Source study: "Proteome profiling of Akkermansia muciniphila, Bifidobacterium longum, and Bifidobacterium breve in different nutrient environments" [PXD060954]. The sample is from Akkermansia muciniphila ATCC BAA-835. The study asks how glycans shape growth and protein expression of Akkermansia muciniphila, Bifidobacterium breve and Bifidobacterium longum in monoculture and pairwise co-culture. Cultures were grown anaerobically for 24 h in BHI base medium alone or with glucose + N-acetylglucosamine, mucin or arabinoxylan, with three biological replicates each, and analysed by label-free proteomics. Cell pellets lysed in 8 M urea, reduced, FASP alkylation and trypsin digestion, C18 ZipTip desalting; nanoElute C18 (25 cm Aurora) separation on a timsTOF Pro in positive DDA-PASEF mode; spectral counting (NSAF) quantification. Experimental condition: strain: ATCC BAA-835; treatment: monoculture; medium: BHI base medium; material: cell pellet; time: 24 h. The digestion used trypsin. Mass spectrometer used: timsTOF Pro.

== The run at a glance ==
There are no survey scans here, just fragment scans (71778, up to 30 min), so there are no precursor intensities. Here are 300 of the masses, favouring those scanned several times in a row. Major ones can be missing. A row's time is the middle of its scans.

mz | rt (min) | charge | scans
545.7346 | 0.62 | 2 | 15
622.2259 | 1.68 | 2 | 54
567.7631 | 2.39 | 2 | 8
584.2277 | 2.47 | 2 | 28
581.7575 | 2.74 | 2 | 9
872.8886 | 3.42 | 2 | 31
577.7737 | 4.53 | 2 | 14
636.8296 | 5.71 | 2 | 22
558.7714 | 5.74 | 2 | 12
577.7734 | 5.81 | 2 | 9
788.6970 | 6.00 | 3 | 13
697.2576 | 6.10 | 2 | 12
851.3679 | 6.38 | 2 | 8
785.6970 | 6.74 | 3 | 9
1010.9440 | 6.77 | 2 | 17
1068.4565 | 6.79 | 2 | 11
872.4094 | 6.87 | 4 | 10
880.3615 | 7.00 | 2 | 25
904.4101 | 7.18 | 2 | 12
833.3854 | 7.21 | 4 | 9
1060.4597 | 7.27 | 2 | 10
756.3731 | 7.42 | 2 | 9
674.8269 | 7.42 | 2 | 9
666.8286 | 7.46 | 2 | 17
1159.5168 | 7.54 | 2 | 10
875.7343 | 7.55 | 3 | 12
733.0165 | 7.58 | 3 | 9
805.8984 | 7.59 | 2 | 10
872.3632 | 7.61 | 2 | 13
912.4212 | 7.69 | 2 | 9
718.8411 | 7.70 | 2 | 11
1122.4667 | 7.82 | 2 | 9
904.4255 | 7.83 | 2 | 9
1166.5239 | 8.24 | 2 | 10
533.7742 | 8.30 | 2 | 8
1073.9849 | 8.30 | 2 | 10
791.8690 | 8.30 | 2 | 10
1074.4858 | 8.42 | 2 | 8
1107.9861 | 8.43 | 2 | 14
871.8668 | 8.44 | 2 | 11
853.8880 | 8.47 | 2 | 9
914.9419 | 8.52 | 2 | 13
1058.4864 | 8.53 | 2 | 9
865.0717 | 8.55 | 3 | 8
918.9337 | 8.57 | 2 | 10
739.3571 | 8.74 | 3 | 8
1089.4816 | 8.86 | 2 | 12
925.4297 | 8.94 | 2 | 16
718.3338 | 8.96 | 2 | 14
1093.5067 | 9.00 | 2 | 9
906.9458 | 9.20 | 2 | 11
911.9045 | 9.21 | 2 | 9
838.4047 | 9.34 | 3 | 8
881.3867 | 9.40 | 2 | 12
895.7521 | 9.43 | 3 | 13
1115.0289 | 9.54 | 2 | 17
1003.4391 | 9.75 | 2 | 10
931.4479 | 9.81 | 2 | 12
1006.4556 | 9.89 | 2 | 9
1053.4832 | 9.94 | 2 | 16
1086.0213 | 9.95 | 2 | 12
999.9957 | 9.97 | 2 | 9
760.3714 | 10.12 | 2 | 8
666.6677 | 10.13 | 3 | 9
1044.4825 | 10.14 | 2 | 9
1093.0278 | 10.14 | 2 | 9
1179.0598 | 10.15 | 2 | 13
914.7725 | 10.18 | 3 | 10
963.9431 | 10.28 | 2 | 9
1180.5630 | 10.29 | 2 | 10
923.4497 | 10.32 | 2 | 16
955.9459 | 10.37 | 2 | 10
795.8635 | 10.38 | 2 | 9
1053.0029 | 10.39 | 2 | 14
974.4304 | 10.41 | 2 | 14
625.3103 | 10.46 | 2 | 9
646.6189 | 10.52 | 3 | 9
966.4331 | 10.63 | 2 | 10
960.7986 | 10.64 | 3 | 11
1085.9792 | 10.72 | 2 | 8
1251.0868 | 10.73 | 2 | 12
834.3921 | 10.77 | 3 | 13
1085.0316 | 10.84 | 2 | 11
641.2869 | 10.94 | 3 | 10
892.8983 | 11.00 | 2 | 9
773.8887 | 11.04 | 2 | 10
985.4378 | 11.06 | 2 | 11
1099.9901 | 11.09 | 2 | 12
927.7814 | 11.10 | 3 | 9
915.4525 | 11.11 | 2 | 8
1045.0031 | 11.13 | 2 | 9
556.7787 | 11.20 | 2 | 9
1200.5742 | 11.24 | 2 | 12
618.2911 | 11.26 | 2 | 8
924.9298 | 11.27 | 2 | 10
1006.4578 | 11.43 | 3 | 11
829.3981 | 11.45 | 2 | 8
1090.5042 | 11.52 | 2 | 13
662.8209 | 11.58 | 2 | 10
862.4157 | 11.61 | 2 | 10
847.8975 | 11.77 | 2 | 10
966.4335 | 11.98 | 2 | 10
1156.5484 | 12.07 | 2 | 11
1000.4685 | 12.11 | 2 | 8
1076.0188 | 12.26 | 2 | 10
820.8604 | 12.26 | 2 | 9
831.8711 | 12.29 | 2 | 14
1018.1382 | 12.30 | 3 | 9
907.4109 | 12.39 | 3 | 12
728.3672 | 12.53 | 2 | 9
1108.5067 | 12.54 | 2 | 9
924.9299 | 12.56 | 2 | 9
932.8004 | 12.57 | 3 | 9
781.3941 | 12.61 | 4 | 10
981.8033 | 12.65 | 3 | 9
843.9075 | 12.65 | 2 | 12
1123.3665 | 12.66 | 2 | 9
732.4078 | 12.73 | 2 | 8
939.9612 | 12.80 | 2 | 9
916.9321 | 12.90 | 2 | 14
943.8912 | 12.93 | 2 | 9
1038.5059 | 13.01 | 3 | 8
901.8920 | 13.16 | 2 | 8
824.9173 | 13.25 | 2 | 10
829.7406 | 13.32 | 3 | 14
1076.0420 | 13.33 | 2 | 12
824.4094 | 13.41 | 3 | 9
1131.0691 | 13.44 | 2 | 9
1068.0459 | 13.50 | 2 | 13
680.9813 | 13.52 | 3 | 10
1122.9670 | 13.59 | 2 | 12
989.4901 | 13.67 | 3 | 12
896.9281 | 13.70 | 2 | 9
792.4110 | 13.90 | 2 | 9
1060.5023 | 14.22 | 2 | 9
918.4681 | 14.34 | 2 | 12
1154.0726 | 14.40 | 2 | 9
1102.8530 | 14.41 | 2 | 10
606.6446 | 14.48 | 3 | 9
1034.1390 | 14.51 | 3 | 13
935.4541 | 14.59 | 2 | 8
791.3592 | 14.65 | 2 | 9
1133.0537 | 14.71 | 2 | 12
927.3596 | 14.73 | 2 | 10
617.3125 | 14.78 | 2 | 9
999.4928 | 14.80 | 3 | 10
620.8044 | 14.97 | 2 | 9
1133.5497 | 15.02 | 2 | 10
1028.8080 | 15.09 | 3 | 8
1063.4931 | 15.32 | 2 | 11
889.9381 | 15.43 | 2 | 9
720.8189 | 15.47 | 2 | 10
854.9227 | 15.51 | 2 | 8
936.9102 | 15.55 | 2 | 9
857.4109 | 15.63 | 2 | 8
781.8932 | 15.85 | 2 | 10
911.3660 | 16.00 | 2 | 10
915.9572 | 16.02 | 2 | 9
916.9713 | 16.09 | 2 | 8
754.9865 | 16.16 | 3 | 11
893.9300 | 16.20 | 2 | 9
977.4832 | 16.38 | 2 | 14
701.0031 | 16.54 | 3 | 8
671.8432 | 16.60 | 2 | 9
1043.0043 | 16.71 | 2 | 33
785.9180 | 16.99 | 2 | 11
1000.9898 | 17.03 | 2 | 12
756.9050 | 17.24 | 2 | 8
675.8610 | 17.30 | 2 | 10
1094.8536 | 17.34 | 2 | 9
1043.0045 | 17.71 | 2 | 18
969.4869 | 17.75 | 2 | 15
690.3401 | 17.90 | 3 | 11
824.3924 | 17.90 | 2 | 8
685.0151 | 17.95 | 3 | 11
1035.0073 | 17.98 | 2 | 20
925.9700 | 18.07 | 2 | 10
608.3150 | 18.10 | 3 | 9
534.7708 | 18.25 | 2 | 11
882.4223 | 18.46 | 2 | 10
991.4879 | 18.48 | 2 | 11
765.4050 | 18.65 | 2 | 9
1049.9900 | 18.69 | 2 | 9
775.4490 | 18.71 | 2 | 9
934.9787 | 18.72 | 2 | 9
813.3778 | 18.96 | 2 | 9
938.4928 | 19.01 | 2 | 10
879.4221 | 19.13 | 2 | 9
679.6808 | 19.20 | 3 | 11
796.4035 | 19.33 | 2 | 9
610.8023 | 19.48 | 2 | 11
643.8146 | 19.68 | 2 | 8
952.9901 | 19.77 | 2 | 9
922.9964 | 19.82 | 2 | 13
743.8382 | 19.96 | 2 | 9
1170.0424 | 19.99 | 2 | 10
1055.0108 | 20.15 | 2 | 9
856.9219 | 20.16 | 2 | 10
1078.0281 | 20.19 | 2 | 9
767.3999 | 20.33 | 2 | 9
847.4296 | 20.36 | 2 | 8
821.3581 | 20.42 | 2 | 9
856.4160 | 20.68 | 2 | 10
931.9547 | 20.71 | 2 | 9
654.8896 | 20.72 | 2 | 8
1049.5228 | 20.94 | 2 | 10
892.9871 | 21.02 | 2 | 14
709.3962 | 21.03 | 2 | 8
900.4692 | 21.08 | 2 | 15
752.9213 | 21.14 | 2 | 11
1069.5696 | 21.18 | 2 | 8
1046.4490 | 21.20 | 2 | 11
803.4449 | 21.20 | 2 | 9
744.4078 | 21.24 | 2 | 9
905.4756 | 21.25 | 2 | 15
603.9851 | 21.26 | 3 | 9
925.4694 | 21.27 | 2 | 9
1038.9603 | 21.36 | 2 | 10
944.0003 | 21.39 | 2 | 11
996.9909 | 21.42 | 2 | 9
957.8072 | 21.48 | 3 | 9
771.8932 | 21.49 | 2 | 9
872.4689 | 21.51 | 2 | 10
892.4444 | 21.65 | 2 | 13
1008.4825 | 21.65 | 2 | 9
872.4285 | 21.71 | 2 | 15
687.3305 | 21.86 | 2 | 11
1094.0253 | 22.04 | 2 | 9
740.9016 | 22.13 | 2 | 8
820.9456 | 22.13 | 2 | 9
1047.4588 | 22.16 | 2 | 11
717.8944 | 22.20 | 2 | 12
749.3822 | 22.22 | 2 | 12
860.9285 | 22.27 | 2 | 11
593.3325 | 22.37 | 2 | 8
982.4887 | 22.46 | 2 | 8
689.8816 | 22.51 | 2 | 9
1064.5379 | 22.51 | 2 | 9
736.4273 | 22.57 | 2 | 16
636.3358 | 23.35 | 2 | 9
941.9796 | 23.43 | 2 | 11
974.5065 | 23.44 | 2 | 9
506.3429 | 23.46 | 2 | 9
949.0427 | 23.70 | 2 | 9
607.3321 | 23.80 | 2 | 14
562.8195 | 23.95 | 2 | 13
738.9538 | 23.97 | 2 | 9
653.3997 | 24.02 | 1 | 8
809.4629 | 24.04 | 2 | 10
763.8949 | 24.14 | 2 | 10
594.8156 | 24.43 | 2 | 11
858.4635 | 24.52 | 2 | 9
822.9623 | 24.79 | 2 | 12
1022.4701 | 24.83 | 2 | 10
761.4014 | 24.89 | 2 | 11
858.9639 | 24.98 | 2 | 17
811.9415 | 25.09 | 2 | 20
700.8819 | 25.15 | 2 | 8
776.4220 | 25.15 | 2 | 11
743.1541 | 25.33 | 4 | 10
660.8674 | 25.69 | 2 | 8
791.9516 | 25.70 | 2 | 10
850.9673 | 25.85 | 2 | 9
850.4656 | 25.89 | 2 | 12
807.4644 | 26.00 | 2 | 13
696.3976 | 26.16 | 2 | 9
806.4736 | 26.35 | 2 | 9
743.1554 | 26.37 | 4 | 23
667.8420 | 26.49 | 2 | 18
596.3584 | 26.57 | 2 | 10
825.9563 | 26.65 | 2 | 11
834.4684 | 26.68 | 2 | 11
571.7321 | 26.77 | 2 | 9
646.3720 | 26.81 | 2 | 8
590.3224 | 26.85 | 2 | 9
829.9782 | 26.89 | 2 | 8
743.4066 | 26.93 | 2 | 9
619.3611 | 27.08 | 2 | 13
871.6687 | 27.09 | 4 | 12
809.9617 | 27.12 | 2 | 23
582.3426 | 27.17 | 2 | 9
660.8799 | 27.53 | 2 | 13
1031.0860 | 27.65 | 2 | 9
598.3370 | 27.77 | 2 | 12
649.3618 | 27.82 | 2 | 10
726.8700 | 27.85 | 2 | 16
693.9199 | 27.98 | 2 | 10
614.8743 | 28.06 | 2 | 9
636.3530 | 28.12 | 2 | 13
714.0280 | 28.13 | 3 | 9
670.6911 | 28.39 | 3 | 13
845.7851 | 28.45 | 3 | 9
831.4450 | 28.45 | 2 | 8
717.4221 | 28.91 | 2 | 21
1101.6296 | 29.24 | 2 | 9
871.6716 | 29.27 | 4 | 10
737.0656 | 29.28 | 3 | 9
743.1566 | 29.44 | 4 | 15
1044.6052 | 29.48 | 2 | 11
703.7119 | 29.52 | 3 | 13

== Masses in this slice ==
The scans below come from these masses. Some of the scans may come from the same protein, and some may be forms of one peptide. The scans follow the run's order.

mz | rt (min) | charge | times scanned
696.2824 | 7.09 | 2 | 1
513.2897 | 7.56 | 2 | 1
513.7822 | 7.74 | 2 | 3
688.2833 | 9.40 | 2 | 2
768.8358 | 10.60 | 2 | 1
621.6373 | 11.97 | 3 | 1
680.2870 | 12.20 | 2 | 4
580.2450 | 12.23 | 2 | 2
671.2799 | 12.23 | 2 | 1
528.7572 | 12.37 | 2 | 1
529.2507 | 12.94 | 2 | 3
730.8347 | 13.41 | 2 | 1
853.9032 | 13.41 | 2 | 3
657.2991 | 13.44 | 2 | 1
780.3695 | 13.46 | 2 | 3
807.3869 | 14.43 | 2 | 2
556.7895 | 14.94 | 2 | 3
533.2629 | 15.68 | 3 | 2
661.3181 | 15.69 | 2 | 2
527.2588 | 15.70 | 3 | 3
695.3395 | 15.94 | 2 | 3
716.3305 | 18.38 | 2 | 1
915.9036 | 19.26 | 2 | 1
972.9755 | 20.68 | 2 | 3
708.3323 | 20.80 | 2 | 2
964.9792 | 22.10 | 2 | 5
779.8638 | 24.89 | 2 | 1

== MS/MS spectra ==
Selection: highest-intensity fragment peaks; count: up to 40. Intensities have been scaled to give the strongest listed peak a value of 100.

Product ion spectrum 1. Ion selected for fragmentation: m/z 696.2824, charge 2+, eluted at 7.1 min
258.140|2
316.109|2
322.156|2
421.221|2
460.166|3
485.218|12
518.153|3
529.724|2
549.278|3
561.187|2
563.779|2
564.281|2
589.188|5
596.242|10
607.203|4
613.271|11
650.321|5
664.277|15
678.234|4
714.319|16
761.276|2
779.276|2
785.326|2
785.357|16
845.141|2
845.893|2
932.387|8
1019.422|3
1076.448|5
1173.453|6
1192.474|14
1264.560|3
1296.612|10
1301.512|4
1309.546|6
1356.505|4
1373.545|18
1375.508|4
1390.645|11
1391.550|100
Assignment: AEDGSM[+15.9949]ATQYM[+15.9949]R (high, 99%)
Peaks accounted for: 316.109 (b3), 322.156 (y2), 460.166 (b5), 485.218 (y3), 529.724 (y9-H2O++), 549.278 (y4-CH4SO), 589.188 (b6-H2O), 596.242 (y10++), 607.203 (b6), 613.271 (y4), 650.321 (y5-CH4SO), 664.277 (p-CH4SO++), 678.234 (b7), 714.319 (y5), 761.276 (b8-H2O), 779.276 (b8), 785.357 (y6), 932.387 (y7), 1019.422 (y8), 1076.448 (y9), 1173.453 (y10-H2O), 1391.550 (p)

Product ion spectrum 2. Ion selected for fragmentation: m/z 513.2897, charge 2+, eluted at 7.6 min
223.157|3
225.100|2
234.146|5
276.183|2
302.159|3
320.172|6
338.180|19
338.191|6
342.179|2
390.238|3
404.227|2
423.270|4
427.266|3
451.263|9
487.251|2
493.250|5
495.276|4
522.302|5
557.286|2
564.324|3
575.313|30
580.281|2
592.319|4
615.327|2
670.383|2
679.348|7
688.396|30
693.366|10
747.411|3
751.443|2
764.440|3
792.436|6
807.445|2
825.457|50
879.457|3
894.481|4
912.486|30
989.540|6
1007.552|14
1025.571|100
Assignment: LSHIANGVSK (high, 99%)
Peaks accounted for: 225.100 (SH internal), 234.146 (y2), 320.172 (b3-H2O), 338.180 (b3), 342.179 (ANGV internal), 390.238 (y4), 404.227 (y8-H2O++), 423.270 (a4), 451.263 (b4), 487.251 (y5-NH3), 522.302 (b5), 575.313 (y6), 670.383 (y7-H2O), 688.396 (y7), 693.366 (b7), 764.440 (a8), 792.436 (b8), 807.445 (y8-H2O), 825.457 (y8), 879.457 (b9), 894.481 (y9-H2O), 912.486 (y9), 1025.571 (p)

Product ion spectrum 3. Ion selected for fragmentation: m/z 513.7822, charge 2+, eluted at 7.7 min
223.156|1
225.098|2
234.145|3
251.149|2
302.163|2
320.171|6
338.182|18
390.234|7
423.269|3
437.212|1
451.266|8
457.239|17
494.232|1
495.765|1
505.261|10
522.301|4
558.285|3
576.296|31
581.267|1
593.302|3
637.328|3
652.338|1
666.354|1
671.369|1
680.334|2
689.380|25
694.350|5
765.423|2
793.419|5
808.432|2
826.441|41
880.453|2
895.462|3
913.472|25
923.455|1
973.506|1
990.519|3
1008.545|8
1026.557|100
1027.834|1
Relative to scan 2, the neutral mass is about 0.98 Da heavier. The peaks in common include that scan's b3, b4, b5, y2 and y4. Moved by the same mass: scan 2's b7 to 694.350, b8 to 793.419, b9 to 880.453, y6 to 576.296, y7 to 689.380.
Assignment: LSHIAN[+0.9840]GVSK (high, 99%)
Peaks accounted for: 223.156 (HI-CO internal), 225.098 (SH internal), 234.145 (y2), 251.149 (HI internal), 320.171 (b3-H2O), 338.182 (b3), 390.234 (y4), 423.269 (a4), 437.212 (HIAN[+0.9840] internal), 451.266 (b4), 457.239 (y9++), 505.261 (y5), 522.301 (b5), 558.285 (y6-H2O), 576.296 (y6), 637.328 (b6), 666.354 (a7), 671.369 (y7-H2O), 689.380 (y7), 694.350 (b7), 765.423 (a8), 793.419 (b8), 808.432 (y8-H2O), 826.441 (y8), 880.453 (b9), 895.462 (y9-H2O), 913.472 (y9), 1026.557 (p)

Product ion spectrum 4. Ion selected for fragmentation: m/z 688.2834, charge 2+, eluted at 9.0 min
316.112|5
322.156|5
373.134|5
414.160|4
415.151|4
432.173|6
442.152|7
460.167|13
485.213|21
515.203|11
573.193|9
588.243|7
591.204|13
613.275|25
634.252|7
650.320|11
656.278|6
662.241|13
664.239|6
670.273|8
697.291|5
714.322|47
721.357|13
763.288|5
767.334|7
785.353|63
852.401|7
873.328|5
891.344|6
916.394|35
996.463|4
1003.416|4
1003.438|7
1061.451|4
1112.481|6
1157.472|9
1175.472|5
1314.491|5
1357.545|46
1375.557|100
Relative to scan 1, this peptide measures about 16.00 Da lighter. The peaks in common include scan 1's b3, b5, y2, y3, y4, y5 and y6. Moved by the same mass: scan 1's b6 to 591.204, b7 to 662.241, b8 to 763.288, y7 to 916.394, y8 to 1003.438.
Assignment: AEDGSMATQYM[+15.9949]R (high, 99%)
Peaks accounted for: 316.112 (b3), 322.156 (y2), 373.134 (b4), 432.173 (a5), 442.152 (b5-H2O), 460.167 (b5), 485.213 (y3), 573.193 (b6-H2O), 588.243 (y10++), 591.204 (b6), 613.275 (y4), 650.320 (y5-CH4SO), 656.278 (p-CH4SO++), 662.241 (b7), 697.291 (y5-NH3), 714.322 (y5), 721.357 (y6-CH4SO), 763.288 (b8), 767.334 (y6-H2O), 785.353 (y6), 852.401 (y7-CH4SO), 873.328 (b9-H2O), 891.344 (b9), 916.394 (y7), 1003.438 (y8), 1157.472 (y10-H2O), 1175.472 (y10), 1375.557 (p)

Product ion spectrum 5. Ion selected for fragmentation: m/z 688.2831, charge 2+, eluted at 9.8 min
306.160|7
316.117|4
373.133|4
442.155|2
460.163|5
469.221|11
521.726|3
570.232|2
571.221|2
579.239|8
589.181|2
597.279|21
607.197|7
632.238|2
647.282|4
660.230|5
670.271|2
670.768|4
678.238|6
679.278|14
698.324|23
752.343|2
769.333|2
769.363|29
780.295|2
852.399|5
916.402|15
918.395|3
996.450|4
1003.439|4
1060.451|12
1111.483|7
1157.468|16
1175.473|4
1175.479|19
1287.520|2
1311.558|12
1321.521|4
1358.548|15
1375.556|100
The same precursor as scan 4. A modification may sit on another residue here, which would move the fragments between the two sites. The peaks in common include that scan's b3, b4, b5, y7, y8 and y10.
Assignment: AEDGSM[+15.9949]ATQYMR (high, 99%)
Peaks accounted for: 306.160 (y2), 316.117 (b3), 373.133 (b4), 442.155 (b5-H2O), 460.163 (b5), 469.221 (y3), 521.726 (y9-H2O++), 579.239 (y10-H2O++), 589.181 (b6-H2O), 597.279 (y4), 607.197 (b6), 660.230 (b7-H2O), 678.238 (b7), 679.278 (p-H2O++), 698.324 (y5), 752.343 (y6-NH3), 769.363 (y6), 852.399 (y7-CH4SO), 916.402 (y7), 996.450 (y9-CH4SO), 1003.439 (y8), 1060.451 (y9), 1111.483 (y10-CH4SO), 1157.468 (y10-H2O), 1175.479 (y10), 1375.556 (p)

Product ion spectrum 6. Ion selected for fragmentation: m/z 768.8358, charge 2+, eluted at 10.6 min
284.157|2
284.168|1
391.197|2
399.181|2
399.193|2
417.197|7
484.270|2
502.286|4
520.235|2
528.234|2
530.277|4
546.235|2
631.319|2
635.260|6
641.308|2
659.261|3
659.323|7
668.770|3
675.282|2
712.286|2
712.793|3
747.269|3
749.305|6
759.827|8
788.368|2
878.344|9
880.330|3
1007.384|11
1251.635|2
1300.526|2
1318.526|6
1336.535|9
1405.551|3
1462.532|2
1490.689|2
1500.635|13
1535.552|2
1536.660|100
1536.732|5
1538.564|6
Assignment: LSTDLEENDEESR (high, 99%)
Peaks accounted for: 284.157 (b3-H2O), 391.197 (y3), 399.193 (b4-H2O), 417.197 (b4), 502.286 (a5), 520.235 (y4), 530.277 (b5), 635.260 (y5), 641.308 (b6-H2O), 659.323 (b6), 668.770 (y11++), 712.286 (y12++), 712.793 (y12++ M+1), 749.305 (y6), 759.827 (p-H2O++), 788.368 (b7), 878.344 (y7), 1007.384 (y8), 1318.526 (y11-H2O), 1336.535 (y11), 1405.551 (y12-H2O), 1536.660 (p)

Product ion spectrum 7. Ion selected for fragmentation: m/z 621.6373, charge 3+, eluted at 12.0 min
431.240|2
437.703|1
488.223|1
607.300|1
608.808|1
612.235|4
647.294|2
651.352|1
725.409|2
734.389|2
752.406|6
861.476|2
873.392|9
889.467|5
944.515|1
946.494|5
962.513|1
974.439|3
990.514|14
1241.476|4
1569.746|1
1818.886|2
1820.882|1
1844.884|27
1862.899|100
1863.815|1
Assignment: RFVFTTHTPEEAGNEK (fairly high, 90%)
Peaks accounted for: 608.808 (b10++), 647.294 (y6), 734.389 (b6-H2O), 752.406 (b6), 861.476 (a7), 873.392 (y8), 889.467 (b7), 962.513 (a8), 974.439 (y9), 990.514 (b8), 1569.746 (b14-H2O), 1862.899 (p)

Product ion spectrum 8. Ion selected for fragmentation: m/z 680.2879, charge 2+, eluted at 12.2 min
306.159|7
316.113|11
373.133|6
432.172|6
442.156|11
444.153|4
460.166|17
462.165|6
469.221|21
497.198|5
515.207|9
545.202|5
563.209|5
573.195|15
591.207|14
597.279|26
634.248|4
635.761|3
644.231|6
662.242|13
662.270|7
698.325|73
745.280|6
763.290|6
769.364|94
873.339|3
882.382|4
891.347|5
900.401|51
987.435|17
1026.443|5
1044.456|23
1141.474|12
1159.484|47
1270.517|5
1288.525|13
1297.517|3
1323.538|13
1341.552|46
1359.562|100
Against scan 5, the neutral mass is about 15.99 Da lighter. Shared peaks include that scan's b3, b4, b5, y2, y3, y4, y5 and y6. Shifted by that mass: scan 5's b6 to 591.207, b7 to 662.242, y7 to 900.401, y8 to 987.435, y9 to 1044.456.
Assignment: AEDGSMATQYMR (high, 99%)
Peaks accounted for: 306.159 (y2), 316.113 (b3), 373.133 (b4), 432.172 (a5), 442.156 (b5-H2O), 460.166 (b5), 469.221 (y3), 563.209 (a6), 573.195 (b6-H2O), 591.207 (b6), 597.279 (y4), 634.248 (a7), 635.761 (y11-H2O++), 644.231 (b7-H2O), 662.242 (b7), 698.325 (y5), 745.280 (b8-H2O), 763.290 (b8), 769.364 (y6), 873.339 (b9-H2O), 891.347 (b9), 900.401 (y7), 987.435 (y8), 1026.443 (y9-H2O), 1044.456 (y9), 1141.474 (y10-H2O), 1159.484 (y10), 1270.517 (y11-H2O), 1288.525 (y11), 1359.562 (p)

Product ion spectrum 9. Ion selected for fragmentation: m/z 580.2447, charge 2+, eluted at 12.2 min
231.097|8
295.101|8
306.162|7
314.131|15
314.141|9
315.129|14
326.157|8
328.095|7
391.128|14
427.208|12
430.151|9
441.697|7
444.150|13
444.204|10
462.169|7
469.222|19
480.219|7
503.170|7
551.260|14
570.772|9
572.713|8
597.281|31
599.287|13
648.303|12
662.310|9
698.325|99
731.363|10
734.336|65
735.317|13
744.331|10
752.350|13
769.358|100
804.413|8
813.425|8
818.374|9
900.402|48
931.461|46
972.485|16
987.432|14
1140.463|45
Against scan 8, this peptide measures about 200.09 Da lighter. The peaks in common include that scan's y2, y3, y4, y5, y6, y7 and y8. Moved by the same mass: scan 8's b6 to 391.128 (b4 here).
Assignment: DGSMATQYMR (high, 99%)
Peaks accounted for: 306.162 (y2), 391.128 (b4), 441.697 (y7-H2O++), 444.150 (b5-H2O), 462.169 (b5), 469.222 (y3), 597.281 (y4), 698.325 (y5), 752.350 (y6-NH3), 769.358 (y6), 900.402 (y7), 987.432 (y8)

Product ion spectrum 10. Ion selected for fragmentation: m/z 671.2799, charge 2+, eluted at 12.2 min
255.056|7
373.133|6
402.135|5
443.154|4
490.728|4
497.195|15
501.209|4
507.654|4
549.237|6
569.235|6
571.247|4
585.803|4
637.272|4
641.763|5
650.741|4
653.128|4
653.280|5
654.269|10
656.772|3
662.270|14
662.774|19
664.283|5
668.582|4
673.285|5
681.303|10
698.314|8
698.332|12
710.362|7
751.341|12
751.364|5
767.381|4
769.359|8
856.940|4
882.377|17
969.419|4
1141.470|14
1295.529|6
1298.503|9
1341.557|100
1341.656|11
Assignment: no peptide assigned

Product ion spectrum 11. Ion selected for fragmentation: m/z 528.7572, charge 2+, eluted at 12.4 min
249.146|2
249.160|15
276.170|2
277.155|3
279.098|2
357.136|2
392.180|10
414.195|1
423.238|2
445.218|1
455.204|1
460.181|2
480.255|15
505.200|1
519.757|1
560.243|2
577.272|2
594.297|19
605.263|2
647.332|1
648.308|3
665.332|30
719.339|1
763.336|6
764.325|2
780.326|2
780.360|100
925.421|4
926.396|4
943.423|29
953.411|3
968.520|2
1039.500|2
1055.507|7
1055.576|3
Assignment: LYDANGFTR (high, 99%)
Peaks accounted for: 249.160 (a2), 277.155 (b2), 279.098 (YD internal), 392.180 (b3), 423.238 (y3), 480.255 (y4), 519.757 (p-H2O++), 594.297 (y5), 647.332 (y6-H2O), 648.308 (y6-NH3), 665.332 (y6), 763.336 (b7-H2O), 764.325 (b7-NH3), 780.360 (y7), 925.421 (y8-H2O), 926.396 (y8-NH3), 943.423 (y8)

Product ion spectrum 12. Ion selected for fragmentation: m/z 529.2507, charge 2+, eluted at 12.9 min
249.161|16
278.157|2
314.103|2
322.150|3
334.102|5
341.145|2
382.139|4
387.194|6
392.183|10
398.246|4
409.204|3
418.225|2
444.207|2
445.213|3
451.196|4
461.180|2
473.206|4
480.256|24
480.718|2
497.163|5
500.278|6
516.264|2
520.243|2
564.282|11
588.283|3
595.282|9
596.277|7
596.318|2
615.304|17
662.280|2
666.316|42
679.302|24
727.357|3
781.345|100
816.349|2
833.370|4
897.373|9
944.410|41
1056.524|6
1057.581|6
Relative to scan 11, this peptide measures about 0.99 Da heavier. Shared peaks include scan 11's b3 and y4. Moved by the same mass: scan 11's y5 to 595.282, y6 to 666.316, y7 to 781.345, y8 to 944.410.
Assignment: LYDAN[+0.9840]GFTR (medium, 75%)
Peaks accounted for: 249.161 (a2), 392.183 (b3), 480.256 (y4), 520.243 (p-H2O++), 595.282 (y5), 666.316 (y6), 781.345 (y7), 944.410 (y8)

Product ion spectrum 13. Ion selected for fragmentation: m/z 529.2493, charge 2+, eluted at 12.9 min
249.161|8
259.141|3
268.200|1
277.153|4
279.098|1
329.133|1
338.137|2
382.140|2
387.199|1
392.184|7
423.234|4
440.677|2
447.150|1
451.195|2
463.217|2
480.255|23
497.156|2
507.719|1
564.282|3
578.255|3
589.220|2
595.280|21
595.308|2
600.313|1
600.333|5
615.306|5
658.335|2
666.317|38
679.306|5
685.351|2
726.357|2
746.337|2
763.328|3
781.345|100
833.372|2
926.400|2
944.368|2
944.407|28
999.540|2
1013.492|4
Compared with scan 11, this peptide measures about 0.98 Da heavier. Recurring here: that scan's b2, b3, y3 and y4. Moved by the same mass: that scan's y5 to 595.280, y6 to 666.317, y7 to 781.345, y8 to 944.407.
Assignment: LYDAN[+0.9840]GFTR (fairly high, 90%)
Peaks accounted for: 249.161 (a2), 259.141 (b2-H2O), 277.153 (b2), 279.098 (YD internal), 392.184 (b3), 423.234 (y3), 463.217 (b4), 480.255 (y4), 595.280 (y5), 666.317 (y6), 763.328 (y7-H2O), 781.345 (y7), 926.400 (y8-H2O), 944.407 (y8)

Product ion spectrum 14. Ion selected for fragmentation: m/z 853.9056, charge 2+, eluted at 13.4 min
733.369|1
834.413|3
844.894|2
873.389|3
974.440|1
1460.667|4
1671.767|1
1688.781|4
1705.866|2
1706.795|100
Relative to scan 7, the neutral mass is about 156.09 Da lighter. Recurring here: that scan's y8 and y9. Moved by the same mass: scan 7's b7 to 733.369 (b6 here), b8 to 834.413 (b7 here).
Assignment: FVFTTHTPEEAGNEK (low, 60%)
Peaks accounted for: 733.369 (b6), 834.413 (b7), 844.894 (p-H2O++), 873.389 (y8), 974.440 (y9), 1460.667 (y13), 1706.795 (p)

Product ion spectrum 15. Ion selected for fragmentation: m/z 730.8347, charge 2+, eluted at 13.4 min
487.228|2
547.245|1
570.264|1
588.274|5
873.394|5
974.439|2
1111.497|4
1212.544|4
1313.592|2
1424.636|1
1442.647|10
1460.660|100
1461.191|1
Compared with scan 7, the neutral mass is about 402.24 Da lighter. Shared peaks include that scan's y8 and y9. Moved by the same mass: that scan's b7 to 487.228 (b4 here), b8 to 588.274 (b5 here).
Assignment: FTTHTPEEAGNEK (fairly high, 90%)
Peaks accounted for: 487.228 (b4), 547.245 (y10-H2O++), 570.264 (b5-H2O), 588.274 (b5), 873.394 (y8), 974.439 (y9), 1111.497 (y10), 1212.544 (y11), 1313.592 (y12), 1460.660 (p)

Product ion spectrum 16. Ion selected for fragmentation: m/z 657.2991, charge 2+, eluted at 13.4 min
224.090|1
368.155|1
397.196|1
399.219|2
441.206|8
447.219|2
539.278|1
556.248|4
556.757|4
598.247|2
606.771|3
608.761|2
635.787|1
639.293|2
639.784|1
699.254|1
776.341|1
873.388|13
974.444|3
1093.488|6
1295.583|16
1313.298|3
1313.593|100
Compared with scan 15, this peptide measures about 147.07 Da lighter. Recurring here: that scan's y8 and y9. Moved by the same mass: scan 15's b5 to 441.206 (b4 here).
Assignment: TTHTPEEAGNEK (high, 99%)
Peaks accounted for: 441.206 (b4), 447.219 (y4), 556.248 (y10++), 606.771 (y11++), 776.341 (y7), 873.388 (y8), 974.444 (y9), 1093.488 (y10-H2O), 1313.593 (p)

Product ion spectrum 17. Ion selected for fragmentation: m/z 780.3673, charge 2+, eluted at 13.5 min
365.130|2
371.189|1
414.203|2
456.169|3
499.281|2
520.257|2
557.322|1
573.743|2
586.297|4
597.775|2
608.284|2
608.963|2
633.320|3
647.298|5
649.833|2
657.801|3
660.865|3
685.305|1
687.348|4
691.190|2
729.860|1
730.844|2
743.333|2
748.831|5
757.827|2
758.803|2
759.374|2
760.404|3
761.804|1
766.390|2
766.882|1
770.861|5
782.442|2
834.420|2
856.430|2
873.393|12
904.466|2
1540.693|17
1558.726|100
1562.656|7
Compared with scan 15, this peptide measures about 99.07 Da heavier. Recurring here: scan 15's y8. Shifted by that mass: that scan's b4 to 586.297 (b5 here), b5 to 687.348 (b6 here).
Assignment: VFTTHTPEEAGNEK (medium, 80%)
Peaks accounted for: 586.297 (b5), 597.775 (y11-H2O++), 647.298 (y6), 687.348 (b6), 766.390 (b7-H2O), 873.393 (y8)

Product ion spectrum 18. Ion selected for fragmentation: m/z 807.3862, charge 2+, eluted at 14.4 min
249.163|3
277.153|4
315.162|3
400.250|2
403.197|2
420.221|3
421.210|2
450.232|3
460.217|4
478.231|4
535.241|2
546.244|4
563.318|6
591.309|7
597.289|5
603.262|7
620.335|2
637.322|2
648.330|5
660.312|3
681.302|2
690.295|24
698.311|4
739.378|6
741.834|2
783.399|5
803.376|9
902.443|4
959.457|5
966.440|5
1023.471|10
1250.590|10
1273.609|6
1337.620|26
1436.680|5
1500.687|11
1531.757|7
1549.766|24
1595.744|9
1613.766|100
Assignment: IYSGGLGYLSGSHM[+15.9949]R (high, 99%)
Peaks accounted for: 249.163 (a2), 277.153 (b2), 315.162 (SGGL internal), 403.197 (b4-H2O), 421.210 (b4), 450.232 (a5), 460.217 (b5-H2O), 478.231 (b5), 546.244 (y4), 563.318 (a6), 591.309 (b6), 597.289 (y11++), 603.262 (y5), 620.335 (a7), 648.330 (b7), 660.312 (y13-H2O++), 690.295 (y6), 739.378 (y7-CH4SO), 741.834 (y14-H2O++), 803.376 (y7), 902.443 (y8-CH4SO), 966.440 (y8), 1023.471 (y9), 1250.590 (y12), 1337.620 (y13), 1436.680 (y14-CH4SO), 1500.687 (y14), 1613.766 (p)

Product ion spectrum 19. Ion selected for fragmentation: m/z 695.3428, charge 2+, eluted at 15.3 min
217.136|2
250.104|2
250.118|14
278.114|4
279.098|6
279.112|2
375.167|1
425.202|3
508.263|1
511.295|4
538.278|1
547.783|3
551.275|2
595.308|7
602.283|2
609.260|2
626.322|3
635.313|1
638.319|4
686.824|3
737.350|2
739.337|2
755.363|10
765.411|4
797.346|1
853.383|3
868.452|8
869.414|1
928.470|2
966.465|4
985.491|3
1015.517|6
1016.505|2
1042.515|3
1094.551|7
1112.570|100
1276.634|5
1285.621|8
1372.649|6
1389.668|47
Assignment: NYPFLEDHNIK (high, 99%)
Peaks accounted for: 250.118 (a2), 278.114 (b2), 375.167 (b3), 508.263 (y8++), 511.295 (y4), 547.783 (y9-H2O++), 602.283 (PFLED internal), 626.322 (y5), 635.313 (b5), 638.319 (y10++), 686.824 (p-NH3++), 737.350 (y6-H2O), 739.337 (PFLEDH internal), 755.363 (y6), 868.452 (y7), 1015.517 (y8), 1094.551 (y9-H2O), 1112.570 (y9), 1389.668 (p)
Apparently also in the isolation window: YNAGGYAVGIDYK, charge 2, m/z 695.83; its peaks: 425.202 (y3), 595.308 (y5), 765.411 (y7), 853.383 (b9), 928.470 (y8), 966.465 (b10), 985.491 (y9), 1042.515 (y10)

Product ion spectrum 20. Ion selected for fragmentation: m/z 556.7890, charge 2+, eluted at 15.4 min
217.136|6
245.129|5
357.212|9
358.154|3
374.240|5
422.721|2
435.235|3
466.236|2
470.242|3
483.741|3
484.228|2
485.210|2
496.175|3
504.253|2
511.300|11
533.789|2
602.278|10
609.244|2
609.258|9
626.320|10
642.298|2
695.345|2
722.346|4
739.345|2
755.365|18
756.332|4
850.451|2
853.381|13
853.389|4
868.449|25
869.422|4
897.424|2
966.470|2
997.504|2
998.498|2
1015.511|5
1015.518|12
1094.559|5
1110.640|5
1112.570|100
Compared with scan 19, this peptide measures about 277.11 Da lighter. Recurring here: scan 19's y4, y5, y6, y7 and y8.
Assignment: PFLEDHNIK (high, 99%)
Peaks accounted for: 217.136 (a2), 245.129 (b2), 357.212 (y3-NH3), 374.240 (y3), 483.741 (b8++), 496.175 (EDHN internal), 511.300 (y4), 602.278 (b5), 626.320 (y5), 739.345 (b6), 755.365 (y6), 850.451 (y7-H2O), 853.381 (b7), 868.449 (y7), 966.470 (b8), 997.504 (y8-H2O), 998.498 (y8-NH3), 1015.518 (y8), 1112.570 (p)

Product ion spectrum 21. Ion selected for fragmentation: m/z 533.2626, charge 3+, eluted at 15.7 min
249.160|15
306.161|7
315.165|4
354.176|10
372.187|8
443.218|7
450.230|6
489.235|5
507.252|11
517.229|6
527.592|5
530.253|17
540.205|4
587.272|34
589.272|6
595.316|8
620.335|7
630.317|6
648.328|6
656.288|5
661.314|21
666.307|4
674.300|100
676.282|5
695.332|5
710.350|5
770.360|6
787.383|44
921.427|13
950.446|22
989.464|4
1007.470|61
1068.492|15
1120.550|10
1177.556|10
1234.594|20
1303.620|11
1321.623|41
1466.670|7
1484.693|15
Against scan 18, this peptide measures about 15.99 Da lighter. The peaks in common include scan 18's b7. Moved by the same mass: that scan's y4 to 530.253, y5 to 587.272, y6 to 674.300, y7 to 787.383, y8 to 950.446.
Assignment: IYSGGLGYLSGSHMR (high, 99%)
Peaks accounted for: 249.160 (a2), 306.161 (y2), 315.165 (SGGL internal), 443.218 (y3), 527.592 (p-NH3+++), 530.253 (y4), 587.272 (y5), 620.335 (a7), 630.317 (b7-H2O), 648.328 (b7), 656.288 (y6-H2O), 661.314 (y13++), 674.300 (y6), 770.360 (y7-NH3), 787.383 (y7), 950.446 (y8), 989.464 (y9-H2O), 1007.470 (y9), 1120.550 (y10), 1177.556 (y11), 1234.594 (y12), 1303.620 (y13-H2O), 1321.623 (y13), 1466.670 (y14-H2O), 1484.693 (y14)

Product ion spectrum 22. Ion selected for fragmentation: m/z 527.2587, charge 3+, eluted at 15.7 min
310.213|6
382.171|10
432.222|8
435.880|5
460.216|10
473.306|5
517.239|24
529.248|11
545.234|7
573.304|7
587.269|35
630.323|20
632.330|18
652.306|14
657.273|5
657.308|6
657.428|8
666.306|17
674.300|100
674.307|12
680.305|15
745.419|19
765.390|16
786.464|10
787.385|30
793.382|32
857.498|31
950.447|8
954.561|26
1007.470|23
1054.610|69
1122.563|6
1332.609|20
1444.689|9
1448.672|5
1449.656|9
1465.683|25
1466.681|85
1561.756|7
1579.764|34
Against scan 21, the neutral mass is about 18.01 Da lighter. Shared peaks include that scan's y5, y6, y7, y8 and y9. Shifted by that mass, divided by the ion's charge: scan 21's b7 to 630.323, y13++ to 652.306, y14 to 1466.681.
Assignment: IYS[-18.0106]GGLGYLSGSHMR (fairly high, 85%)
Peaks accounted for: 432.222 (a5), 460.216 (b5), 573.304 (b6), 587.269 (y5), 630.323 (b7), 652.306 (y13++), 657.273 (y6-NH3), 674.307 (y6), 765.390 (a8), 787.385 (y7), 793.382 (b8), 950.447 (y8), 1007.470 (y9), 1448.672 (y14-H2O), 1449.656 (y14-NH3), 1466.681 (y14), 1579.764 (p)

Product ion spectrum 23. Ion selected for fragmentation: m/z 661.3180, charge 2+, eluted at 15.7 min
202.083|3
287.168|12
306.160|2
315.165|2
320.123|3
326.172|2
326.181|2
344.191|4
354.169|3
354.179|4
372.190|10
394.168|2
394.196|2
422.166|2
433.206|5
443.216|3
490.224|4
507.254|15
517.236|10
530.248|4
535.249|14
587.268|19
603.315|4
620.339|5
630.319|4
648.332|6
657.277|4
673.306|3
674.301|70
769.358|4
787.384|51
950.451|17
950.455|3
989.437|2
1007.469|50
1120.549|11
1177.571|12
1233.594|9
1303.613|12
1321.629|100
Relative to scan 21, this peptide measures about 276.14 Da lighter. The peaks in common include that scan's y4, y5, y6, y7, y8, y9, y10 and y11. Moved by the same mass: scan 21's b7 to 372.190 (b5 here).
Assignment: SGGLGYLSGSHMR (high, 99%)
Peaks accounted for: 202.083 (b3), 287.168 (a4), 306.160 (y2), 315.165 (b4), 344.191 (a5), 354.179 (b5-H2O), 372.190 (b5), 394.196 (y7++), 443.216 (y3), 507.254 (a6), 517.236 (b6-H2O), 530.248 (y4), 535.249 (b6), 587.268 (y5), 620.339 (a7), 630.319 (b7-H2O), 648.332 (b7), 657.277 (y6-NH3), 674.301 (y6), 787.384 (y7), 950.451 (y8), 1007.469 (y9), 1120.549 (y10), 1177.571 (y11), 1321.629 (p)

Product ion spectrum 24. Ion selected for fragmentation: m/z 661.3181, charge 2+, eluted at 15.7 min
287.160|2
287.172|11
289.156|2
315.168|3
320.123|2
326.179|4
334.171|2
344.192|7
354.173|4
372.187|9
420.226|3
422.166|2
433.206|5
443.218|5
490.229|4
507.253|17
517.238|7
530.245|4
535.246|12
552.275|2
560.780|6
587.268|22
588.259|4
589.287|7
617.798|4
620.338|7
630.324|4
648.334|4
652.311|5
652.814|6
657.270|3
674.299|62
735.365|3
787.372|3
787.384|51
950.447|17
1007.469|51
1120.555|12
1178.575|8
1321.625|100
The same precursor as scan 23 and at about the same time. Recurring here: that scan's y3, y4, y5, y6, y7, y8, y9 and y10.
Assignment: SGGLGYLSGSHMR (high, 99%)
Peaks accounted for: 287.172 (a4), 315.168 (b4), 344.192 (a5), 354.173 (b5-H2O), 372.187 (b5), 443.218 (y3), 507.253 (a6), 517.238 (b6-H2O), 530.245 (y4), 535.246 (b6), 552.275 (y10-NH3++), 560.780 (y10++), 587.268 (y5), 589.287 (y11++), 617.798 (y12++), 620.338 (a7), 630.324 (b7-H2O), 648.334 (b7), 652.311 (p-H2O++), 652.814 (p-NH3++), 657.270 (y6-NH3), 674.299 (y6), 735.365 (b8), 787.384 (y7), 950.447 (y8), 1007.469 (y9), 1120.555 (y10), 1321.625 (p)

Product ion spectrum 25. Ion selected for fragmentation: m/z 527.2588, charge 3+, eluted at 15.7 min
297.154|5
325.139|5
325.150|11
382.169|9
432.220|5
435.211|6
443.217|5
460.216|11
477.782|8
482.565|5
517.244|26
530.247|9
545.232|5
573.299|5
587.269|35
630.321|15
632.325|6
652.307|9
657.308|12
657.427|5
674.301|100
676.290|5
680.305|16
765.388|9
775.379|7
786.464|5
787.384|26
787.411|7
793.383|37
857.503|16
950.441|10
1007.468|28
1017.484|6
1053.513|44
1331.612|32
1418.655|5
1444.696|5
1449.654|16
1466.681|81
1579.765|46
The same precursor as scan 22 and at about the same time. Shared peaks include scan 22's b8, y5, y6, y7, y8, y9, y13++ and y14.
Assignment: IYS[-18.0106]GGLGYLSGSHMR (fairly high, 85%)
Peaks accounted for: 297.154 (S[-18.0106]GGL internal), 432.220 (a5), 435.211 (y13+++), 443.217 (y3), 460.216 (b5), 530.247 (y4), 573.299 (b6), 587.269 (y5), 630.321 (b7), 652.307 (y13++), 674.301 (y6), 765.388 (a8), 775.379 (b8-H2O), 787.384 (y7), 793.383 (b8), 950.441 (y8), 1007.468 (y9), 1449.654 (y14-NH3), 1466.681 (y14), 1579.765 (p)

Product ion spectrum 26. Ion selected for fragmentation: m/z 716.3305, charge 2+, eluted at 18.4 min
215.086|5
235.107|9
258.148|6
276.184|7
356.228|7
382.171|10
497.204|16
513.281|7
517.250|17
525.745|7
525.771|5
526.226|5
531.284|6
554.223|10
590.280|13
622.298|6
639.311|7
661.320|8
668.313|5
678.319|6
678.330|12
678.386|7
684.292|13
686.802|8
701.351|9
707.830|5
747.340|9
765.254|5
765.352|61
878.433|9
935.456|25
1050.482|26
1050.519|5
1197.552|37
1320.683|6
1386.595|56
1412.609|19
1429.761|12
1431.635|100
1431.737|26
Assignment: SFFDGLSM[+15.9949]EQVR (high, 99%)
Peaks accounted for: 235.107 (b2), 382.171 (b3), 497.204 (b4), 513.281 (y4-H2O), 525.745 (y9++), 526.226 (a5), 531.284 (y4), 554.223 (b5), 590.280 (y10-H2O++), 678.319 (y5), 701.351 (y6-CH4SO), 747.340 (y6-H2O), 765.352 (y6), 878.433 (y7), 935.456 (y8), 1050.482 (y9), 1197.552 (y10)

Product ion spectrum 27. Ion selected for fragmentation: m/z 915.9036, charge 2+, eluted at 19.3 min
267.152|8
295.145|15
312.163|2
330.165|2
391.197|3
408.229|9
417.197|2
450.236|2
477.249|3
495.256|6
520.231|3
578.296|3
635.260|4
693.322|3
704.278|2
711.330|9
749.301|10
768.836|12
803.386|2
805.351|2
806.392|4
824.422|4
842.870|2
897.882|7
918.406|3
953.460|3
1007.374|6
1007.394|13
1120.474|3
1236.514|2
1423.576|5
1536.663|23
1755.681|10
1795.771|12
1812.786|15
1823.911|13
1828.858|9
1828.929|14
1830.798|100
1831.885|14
Relative to scan 6, the neutral mass is about 294.14 Da heavier. Shared peaks include scan 6's y3, y4, y5, y6 and y8. Shifted by that mass: that scan's b4 to 711.330 (b6 here), b5 to 824.422 (b7 here), b6 to 953.460 (b8 here).
Assignment: FFLSTDLEENDEESR (high, 99%)
Peaks accounted for: 267.152 (a2), 295.145 (b2), 330.165 (TDL internal), 391.197 (y3), 408.229 (b3), 417.197 (LSTD internal), 477.249 (b4-H2O), 495.256 (b4), 520.231 (y4), 578.296 (b5-H2O), 635.260 (y5), 693.322 (b6-H2O), 711.330 (b6), 749.301 (y6), 768.836 (y13++), 806.392 (b7-H2O), 824.422 (b7), 953.460 (b8), 1007.394 (y8), 1120.474 (y9), 1423.576 (y12), 1536.663 (y13), 1830.798 (p)

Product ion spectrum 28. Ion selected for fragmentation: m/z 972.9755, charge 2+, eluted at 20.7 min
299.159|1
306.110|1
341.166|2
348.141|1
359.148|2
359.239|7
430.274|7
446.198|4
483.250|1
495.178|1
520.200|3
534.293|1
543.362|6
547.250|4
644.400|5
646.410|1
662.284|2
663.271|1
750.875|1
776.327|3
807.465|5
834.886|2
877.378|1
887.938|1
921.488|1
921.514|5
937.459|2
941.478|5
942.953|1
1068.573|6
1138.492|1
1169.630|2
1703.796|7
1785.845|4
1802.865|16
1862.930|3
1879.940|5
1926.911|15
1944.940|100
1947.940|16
Assignment: AAVGM[+15.9949]TDNTFNYTLAALR (high, 99%)
Peaks accounted for: 306.110 (GM[+15.9949]T internal), 359.239 (y3), 430.274 (y4), 543.362 (y5), 547.250 (b6), 644.400 (y6), 662.284 (b7), 776.327 (b8), 807.465 (y7), 877.378 (b9), 921.514 (y8), 937.459 (y17++), 1068.573 (y9), 1138.492 (b11), 1169.630 (y10), 1703.796 (y15), 1785.845 (y16-NH3), 1802.865 (y16), 1944.940 (p)

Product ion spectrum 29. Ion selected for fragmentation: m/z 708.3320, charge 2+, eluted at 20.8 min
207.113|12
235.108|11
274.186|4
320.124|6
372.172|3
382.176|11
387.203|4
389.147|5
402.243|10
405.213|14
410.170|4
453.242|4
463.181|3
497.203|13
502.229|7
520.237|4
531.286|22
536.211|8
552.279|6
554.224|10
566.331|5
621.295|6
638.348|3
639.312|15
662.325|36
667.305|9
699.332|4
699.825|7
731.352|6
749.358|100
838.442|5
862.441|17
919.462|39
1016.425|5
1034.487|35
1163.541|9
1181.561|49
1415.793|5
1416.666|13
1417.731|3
Compared with scan 26, the neutral mass is about 16.00 Da lighter. Recurring here: scan 26's b2, b3, b4, b5 and y4. Shifted by that mass: scan 26's y5 to 662.325, y6 to 749.358, y7 to 862.441, y8 to 919.462, y9 to 1034.487.
Assignment: SFFDGLSMEQVR (high, 99%)
Peaks accounted for: 207.113 (a2), 235.108 (b2), 274.186 (y2), 320.124 (FDG internal), 382.176 (b3), 389.147 (MEQ internal), 402.243 (y3), 410.170 (FFD internal), 497.203 (b4), 531.286 (y4), 536.211 (b5-H2O), 554.224 (b5), 639.312 (a6), 662.325 (y5), 667.305 (b6), 699.332 (p-H2O++), 699.825 (p-NH3++), 731.352 (y6-H2O), 749.358 (y6), 862.441 (y7), 919.462 (y8), 1034.487 (y9), 1163.541 (y10-H2O), 1181.561 (y10)

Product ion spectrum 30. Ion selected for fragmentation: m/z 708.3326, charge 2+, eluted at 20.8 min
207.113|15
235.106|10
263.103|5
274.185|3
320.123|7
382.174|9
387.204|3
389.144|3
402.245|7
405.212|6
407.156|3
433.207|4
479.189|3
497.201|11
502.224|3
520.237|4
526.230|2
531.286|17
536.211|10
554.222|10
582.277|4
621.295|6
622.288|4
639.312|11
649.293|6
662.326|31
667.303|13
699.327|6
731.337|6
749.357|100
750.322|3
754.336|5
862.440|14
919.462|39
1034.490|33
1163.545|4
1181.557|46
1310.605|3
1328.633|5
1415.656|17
Same precursor as scan 29 and at about the same time. Shared peaks include scan 29's y3, y4, y5, y6, y7, y8, y9 and y10.
Assignment: SFFDGLSMEQVR (high, 99%)
Peaks accounted for: 207.113 (a2), 235.106 (b2), 263.103 (FD internal), 274.185 (y2), 320.123 (FDG internal), 382.174 (b3), 389.144 (MEQ internal), 402.245 (y3), 433.207 (FDGL internal), 479.189 (b4-H2O), 497.201 (b4), 526.230 (a5), 531.286 (y4), 536.211 (b5-H2O), 554.222 (b5), 582.277 (y10-H2O++), 639.312 (a6), 649.293 (b6-H2O), 662.326 (y5), 667.303 (b6), 699.327 (p-H2O++), 749.357 (y6), 754.336 (b7), 862.440 (y7), 919.462 (y8), 1034.490 (y9), 1163.545 (y10-H2O), 1181.557 (y10), 1310.605 (y11-H2O), 1328.633 (y11), 1415.656 (p)

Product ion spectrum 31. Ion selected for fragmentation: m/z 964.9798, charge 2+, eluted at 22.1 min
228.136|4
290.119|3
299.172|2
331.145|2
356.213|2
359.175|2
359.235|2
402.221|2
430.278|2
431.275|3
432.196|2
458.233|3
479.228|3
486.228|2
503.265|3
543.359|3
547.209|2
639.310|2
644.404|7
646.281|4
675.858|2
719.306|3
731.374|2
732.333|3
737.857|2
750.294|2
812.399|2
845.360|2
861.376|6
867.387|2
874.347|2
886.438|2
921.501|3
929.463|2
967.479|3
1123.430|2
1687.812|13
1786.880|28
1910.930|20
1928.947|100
Relative to scan 28, this peptide measures about 15.99 Da lighter. Recurring here: scan 28's y3, y4, y5, y6 and y8. Shifted by that mass, divided by the ion's charge: scan 28's b7 to 646.281, b9 to 861.376, y15 to 1687.812, y16 to 1786.880, y17++ to 929.463.
Assignment: AAVGMTDNTFNYTLAALR (high, 99%)
Peaks accounted for: 228.136 (AVG internal), 290.119 (GMT internal), 299.172 (b4), 359.175 (AVGM internal), 359.235 (y3), 430.278 (y4), 543.359 (y5), 644.404 (y6), 646.281 (b7), 861.376 (b9), 921.501 (y8), 929.463 (y17++), 1687.812 (y15), 1786.880 (y16), 1928.947 (p)

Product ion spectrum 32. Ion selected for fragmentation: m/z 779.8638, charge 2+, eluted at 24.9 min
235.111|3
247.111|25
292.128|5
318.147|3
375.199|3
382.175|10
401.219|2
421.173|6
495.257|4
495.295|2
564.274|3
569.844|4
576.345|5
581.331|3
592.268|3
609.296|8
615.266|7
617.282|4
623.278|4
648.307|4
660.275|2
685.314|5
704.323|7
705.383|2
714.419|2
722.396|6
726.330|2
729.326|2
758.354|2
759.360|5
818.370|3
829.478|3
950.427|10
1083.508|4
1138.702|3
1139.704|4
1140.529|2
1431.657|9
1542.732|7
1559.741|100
Assignment: AYFLNPETFGTAPM (high, 99%)
Peaks accounted for: 235.111 (b2), 247.111 (y2), 318.147 (y3), 375.199 (FLN internal), 382.175 (b3), 495.257 (b4), 592.268 (b5-NH3), 609.296 (b5), 623.278 (y6), 818.370 (b7-NH3), 950.427 (y9), 1083.508 (b9), 1140.529 (b10)

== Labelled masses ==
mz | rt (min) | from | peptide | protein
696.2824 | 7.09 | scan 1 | AEDGSM[+15.9949]ATQYM[+15.9949]R | Alpha-glucan phosphorylase (B2UMC9)
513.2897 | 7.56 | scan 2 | LSHIANGVSK | Alpha-glucan phosphorylase (B2UMC9)
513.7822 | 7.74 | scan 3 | LSHIAN[+0.9840]GVSK | Alpha-glucan phosphorylase (B2UMC9)
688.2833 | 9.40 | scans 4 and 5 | AEDGSMATQYM[+15.9949]R | Alpha-glucan phosphorylase (B2UMC9)
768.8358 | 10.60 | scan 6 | LSTDLEENDEESR | Alpha-glucan phosphorylase (B2UMC9)
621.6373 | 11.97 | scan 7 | RFVFTTHTPEEAGNEK | Alpha-glucan phosphorylase (B2UMC9)
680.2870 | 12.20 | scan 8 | AEDGSMATQYMR | Alpha-glucan phosphorylase (B2UMC9)
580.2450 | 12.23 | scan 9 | DGSMATQYMR | Alpha-glucan phosphorylase (B2UMC9)
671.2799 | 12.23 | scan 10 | unlabelled | -
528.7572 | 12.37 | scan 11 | LYDANGFTR | Alpha-glucan phosphorylase (B2UMC9)
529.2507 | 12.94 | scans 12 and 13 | LYDAN[+0.9840]GFTR | Alpha-glucan phosphorylase (B2UMC9)
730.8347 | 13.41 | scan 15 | FTTHTPEEAGNEK | Alpha-glucan phosphorylase (B2UMC9)
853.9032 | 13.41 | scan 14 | FVFTTHTPEEAGNEK (uncertain) | Alpha-glucan phosphorylase (B2UMC9), if the peptide is right
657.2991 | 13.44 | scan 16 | TTHTPEEAGNEK | Alpha-glucan phosphorylase (B2UMC9)
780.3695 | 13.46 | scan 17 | VFTTHTPEEAGNEK (uncertain) | Alpha-glucan phosphorylase (B2UMC9), if the peptide is right
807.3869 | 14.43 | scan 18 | IYSGGLGYLSGSHM[+15.9949]R | Alpha-glucan phosphorylase (B2UMC9)
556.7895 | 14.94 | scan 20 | PFLEDHNIK | Alpha-glucan phosphorylase (B2UMC9)
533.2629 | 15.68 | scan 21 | IYSGGLGYLSGSHMR | Alpha-glucan phosphorylase (B2UMC9)
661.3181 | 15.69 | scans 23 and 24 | SGGLGYLSGSHMR | Alpha-glucan phosphorylase (B2UMC9)
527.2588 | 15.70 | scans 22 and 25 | IYS[-18.0106]GGLGYLSGSHMR | Alpha-glucan phosphorylase (B2UMC9)
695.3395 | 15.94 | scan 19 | NYPFLEDHNIK | Alpha-glucan phosphorylase (B2UMC9)
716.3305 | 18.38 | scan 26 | SFFDGLSM[+15.9949]EQVR | Alpha-glucan phosphorylase (B2UMC9)
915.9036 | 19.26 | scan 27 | FFLSTDLEENDEESR | Alpha-glucan phosphorylase (B2UMC9)
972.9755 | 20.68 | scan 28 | AAVGM[+15.9949]TDNTFNYTLAALR | Alpha-glucan phosphorylase (B2UMC9)
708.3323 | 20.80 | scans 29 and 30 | SFFDGLSMEQVR | Alpha-glucan phosphorylase (B2UMC9)
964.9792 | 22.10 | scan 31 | AAVGMTDNTFNYTLAALR | Alpha-glucan phosphorylase (B2UMC9)
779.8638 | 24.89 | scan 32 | AYFLNPETFGTAPM | Alpha-glucan phosphorylase (B2UMC9)

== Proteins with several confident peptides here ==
- Scans 1, 2, 3, 4, 5, 6, 7, 8, 9, 11, 13, 15, 16, 18, 19, 20, 21, 22, 23, 24, 25, 26, 27, 28, 29, 30, 31 and 32: 16 peptides of Alpha-glucan phosphorylase (Amuc_0235, B2UMC9). These scans cover residues 39-53, 79-90, 92-102, 116-144, 150-158, 210-225 and 235-274 of its 554 residues. Scans 12, 14 and 17 may belong here too.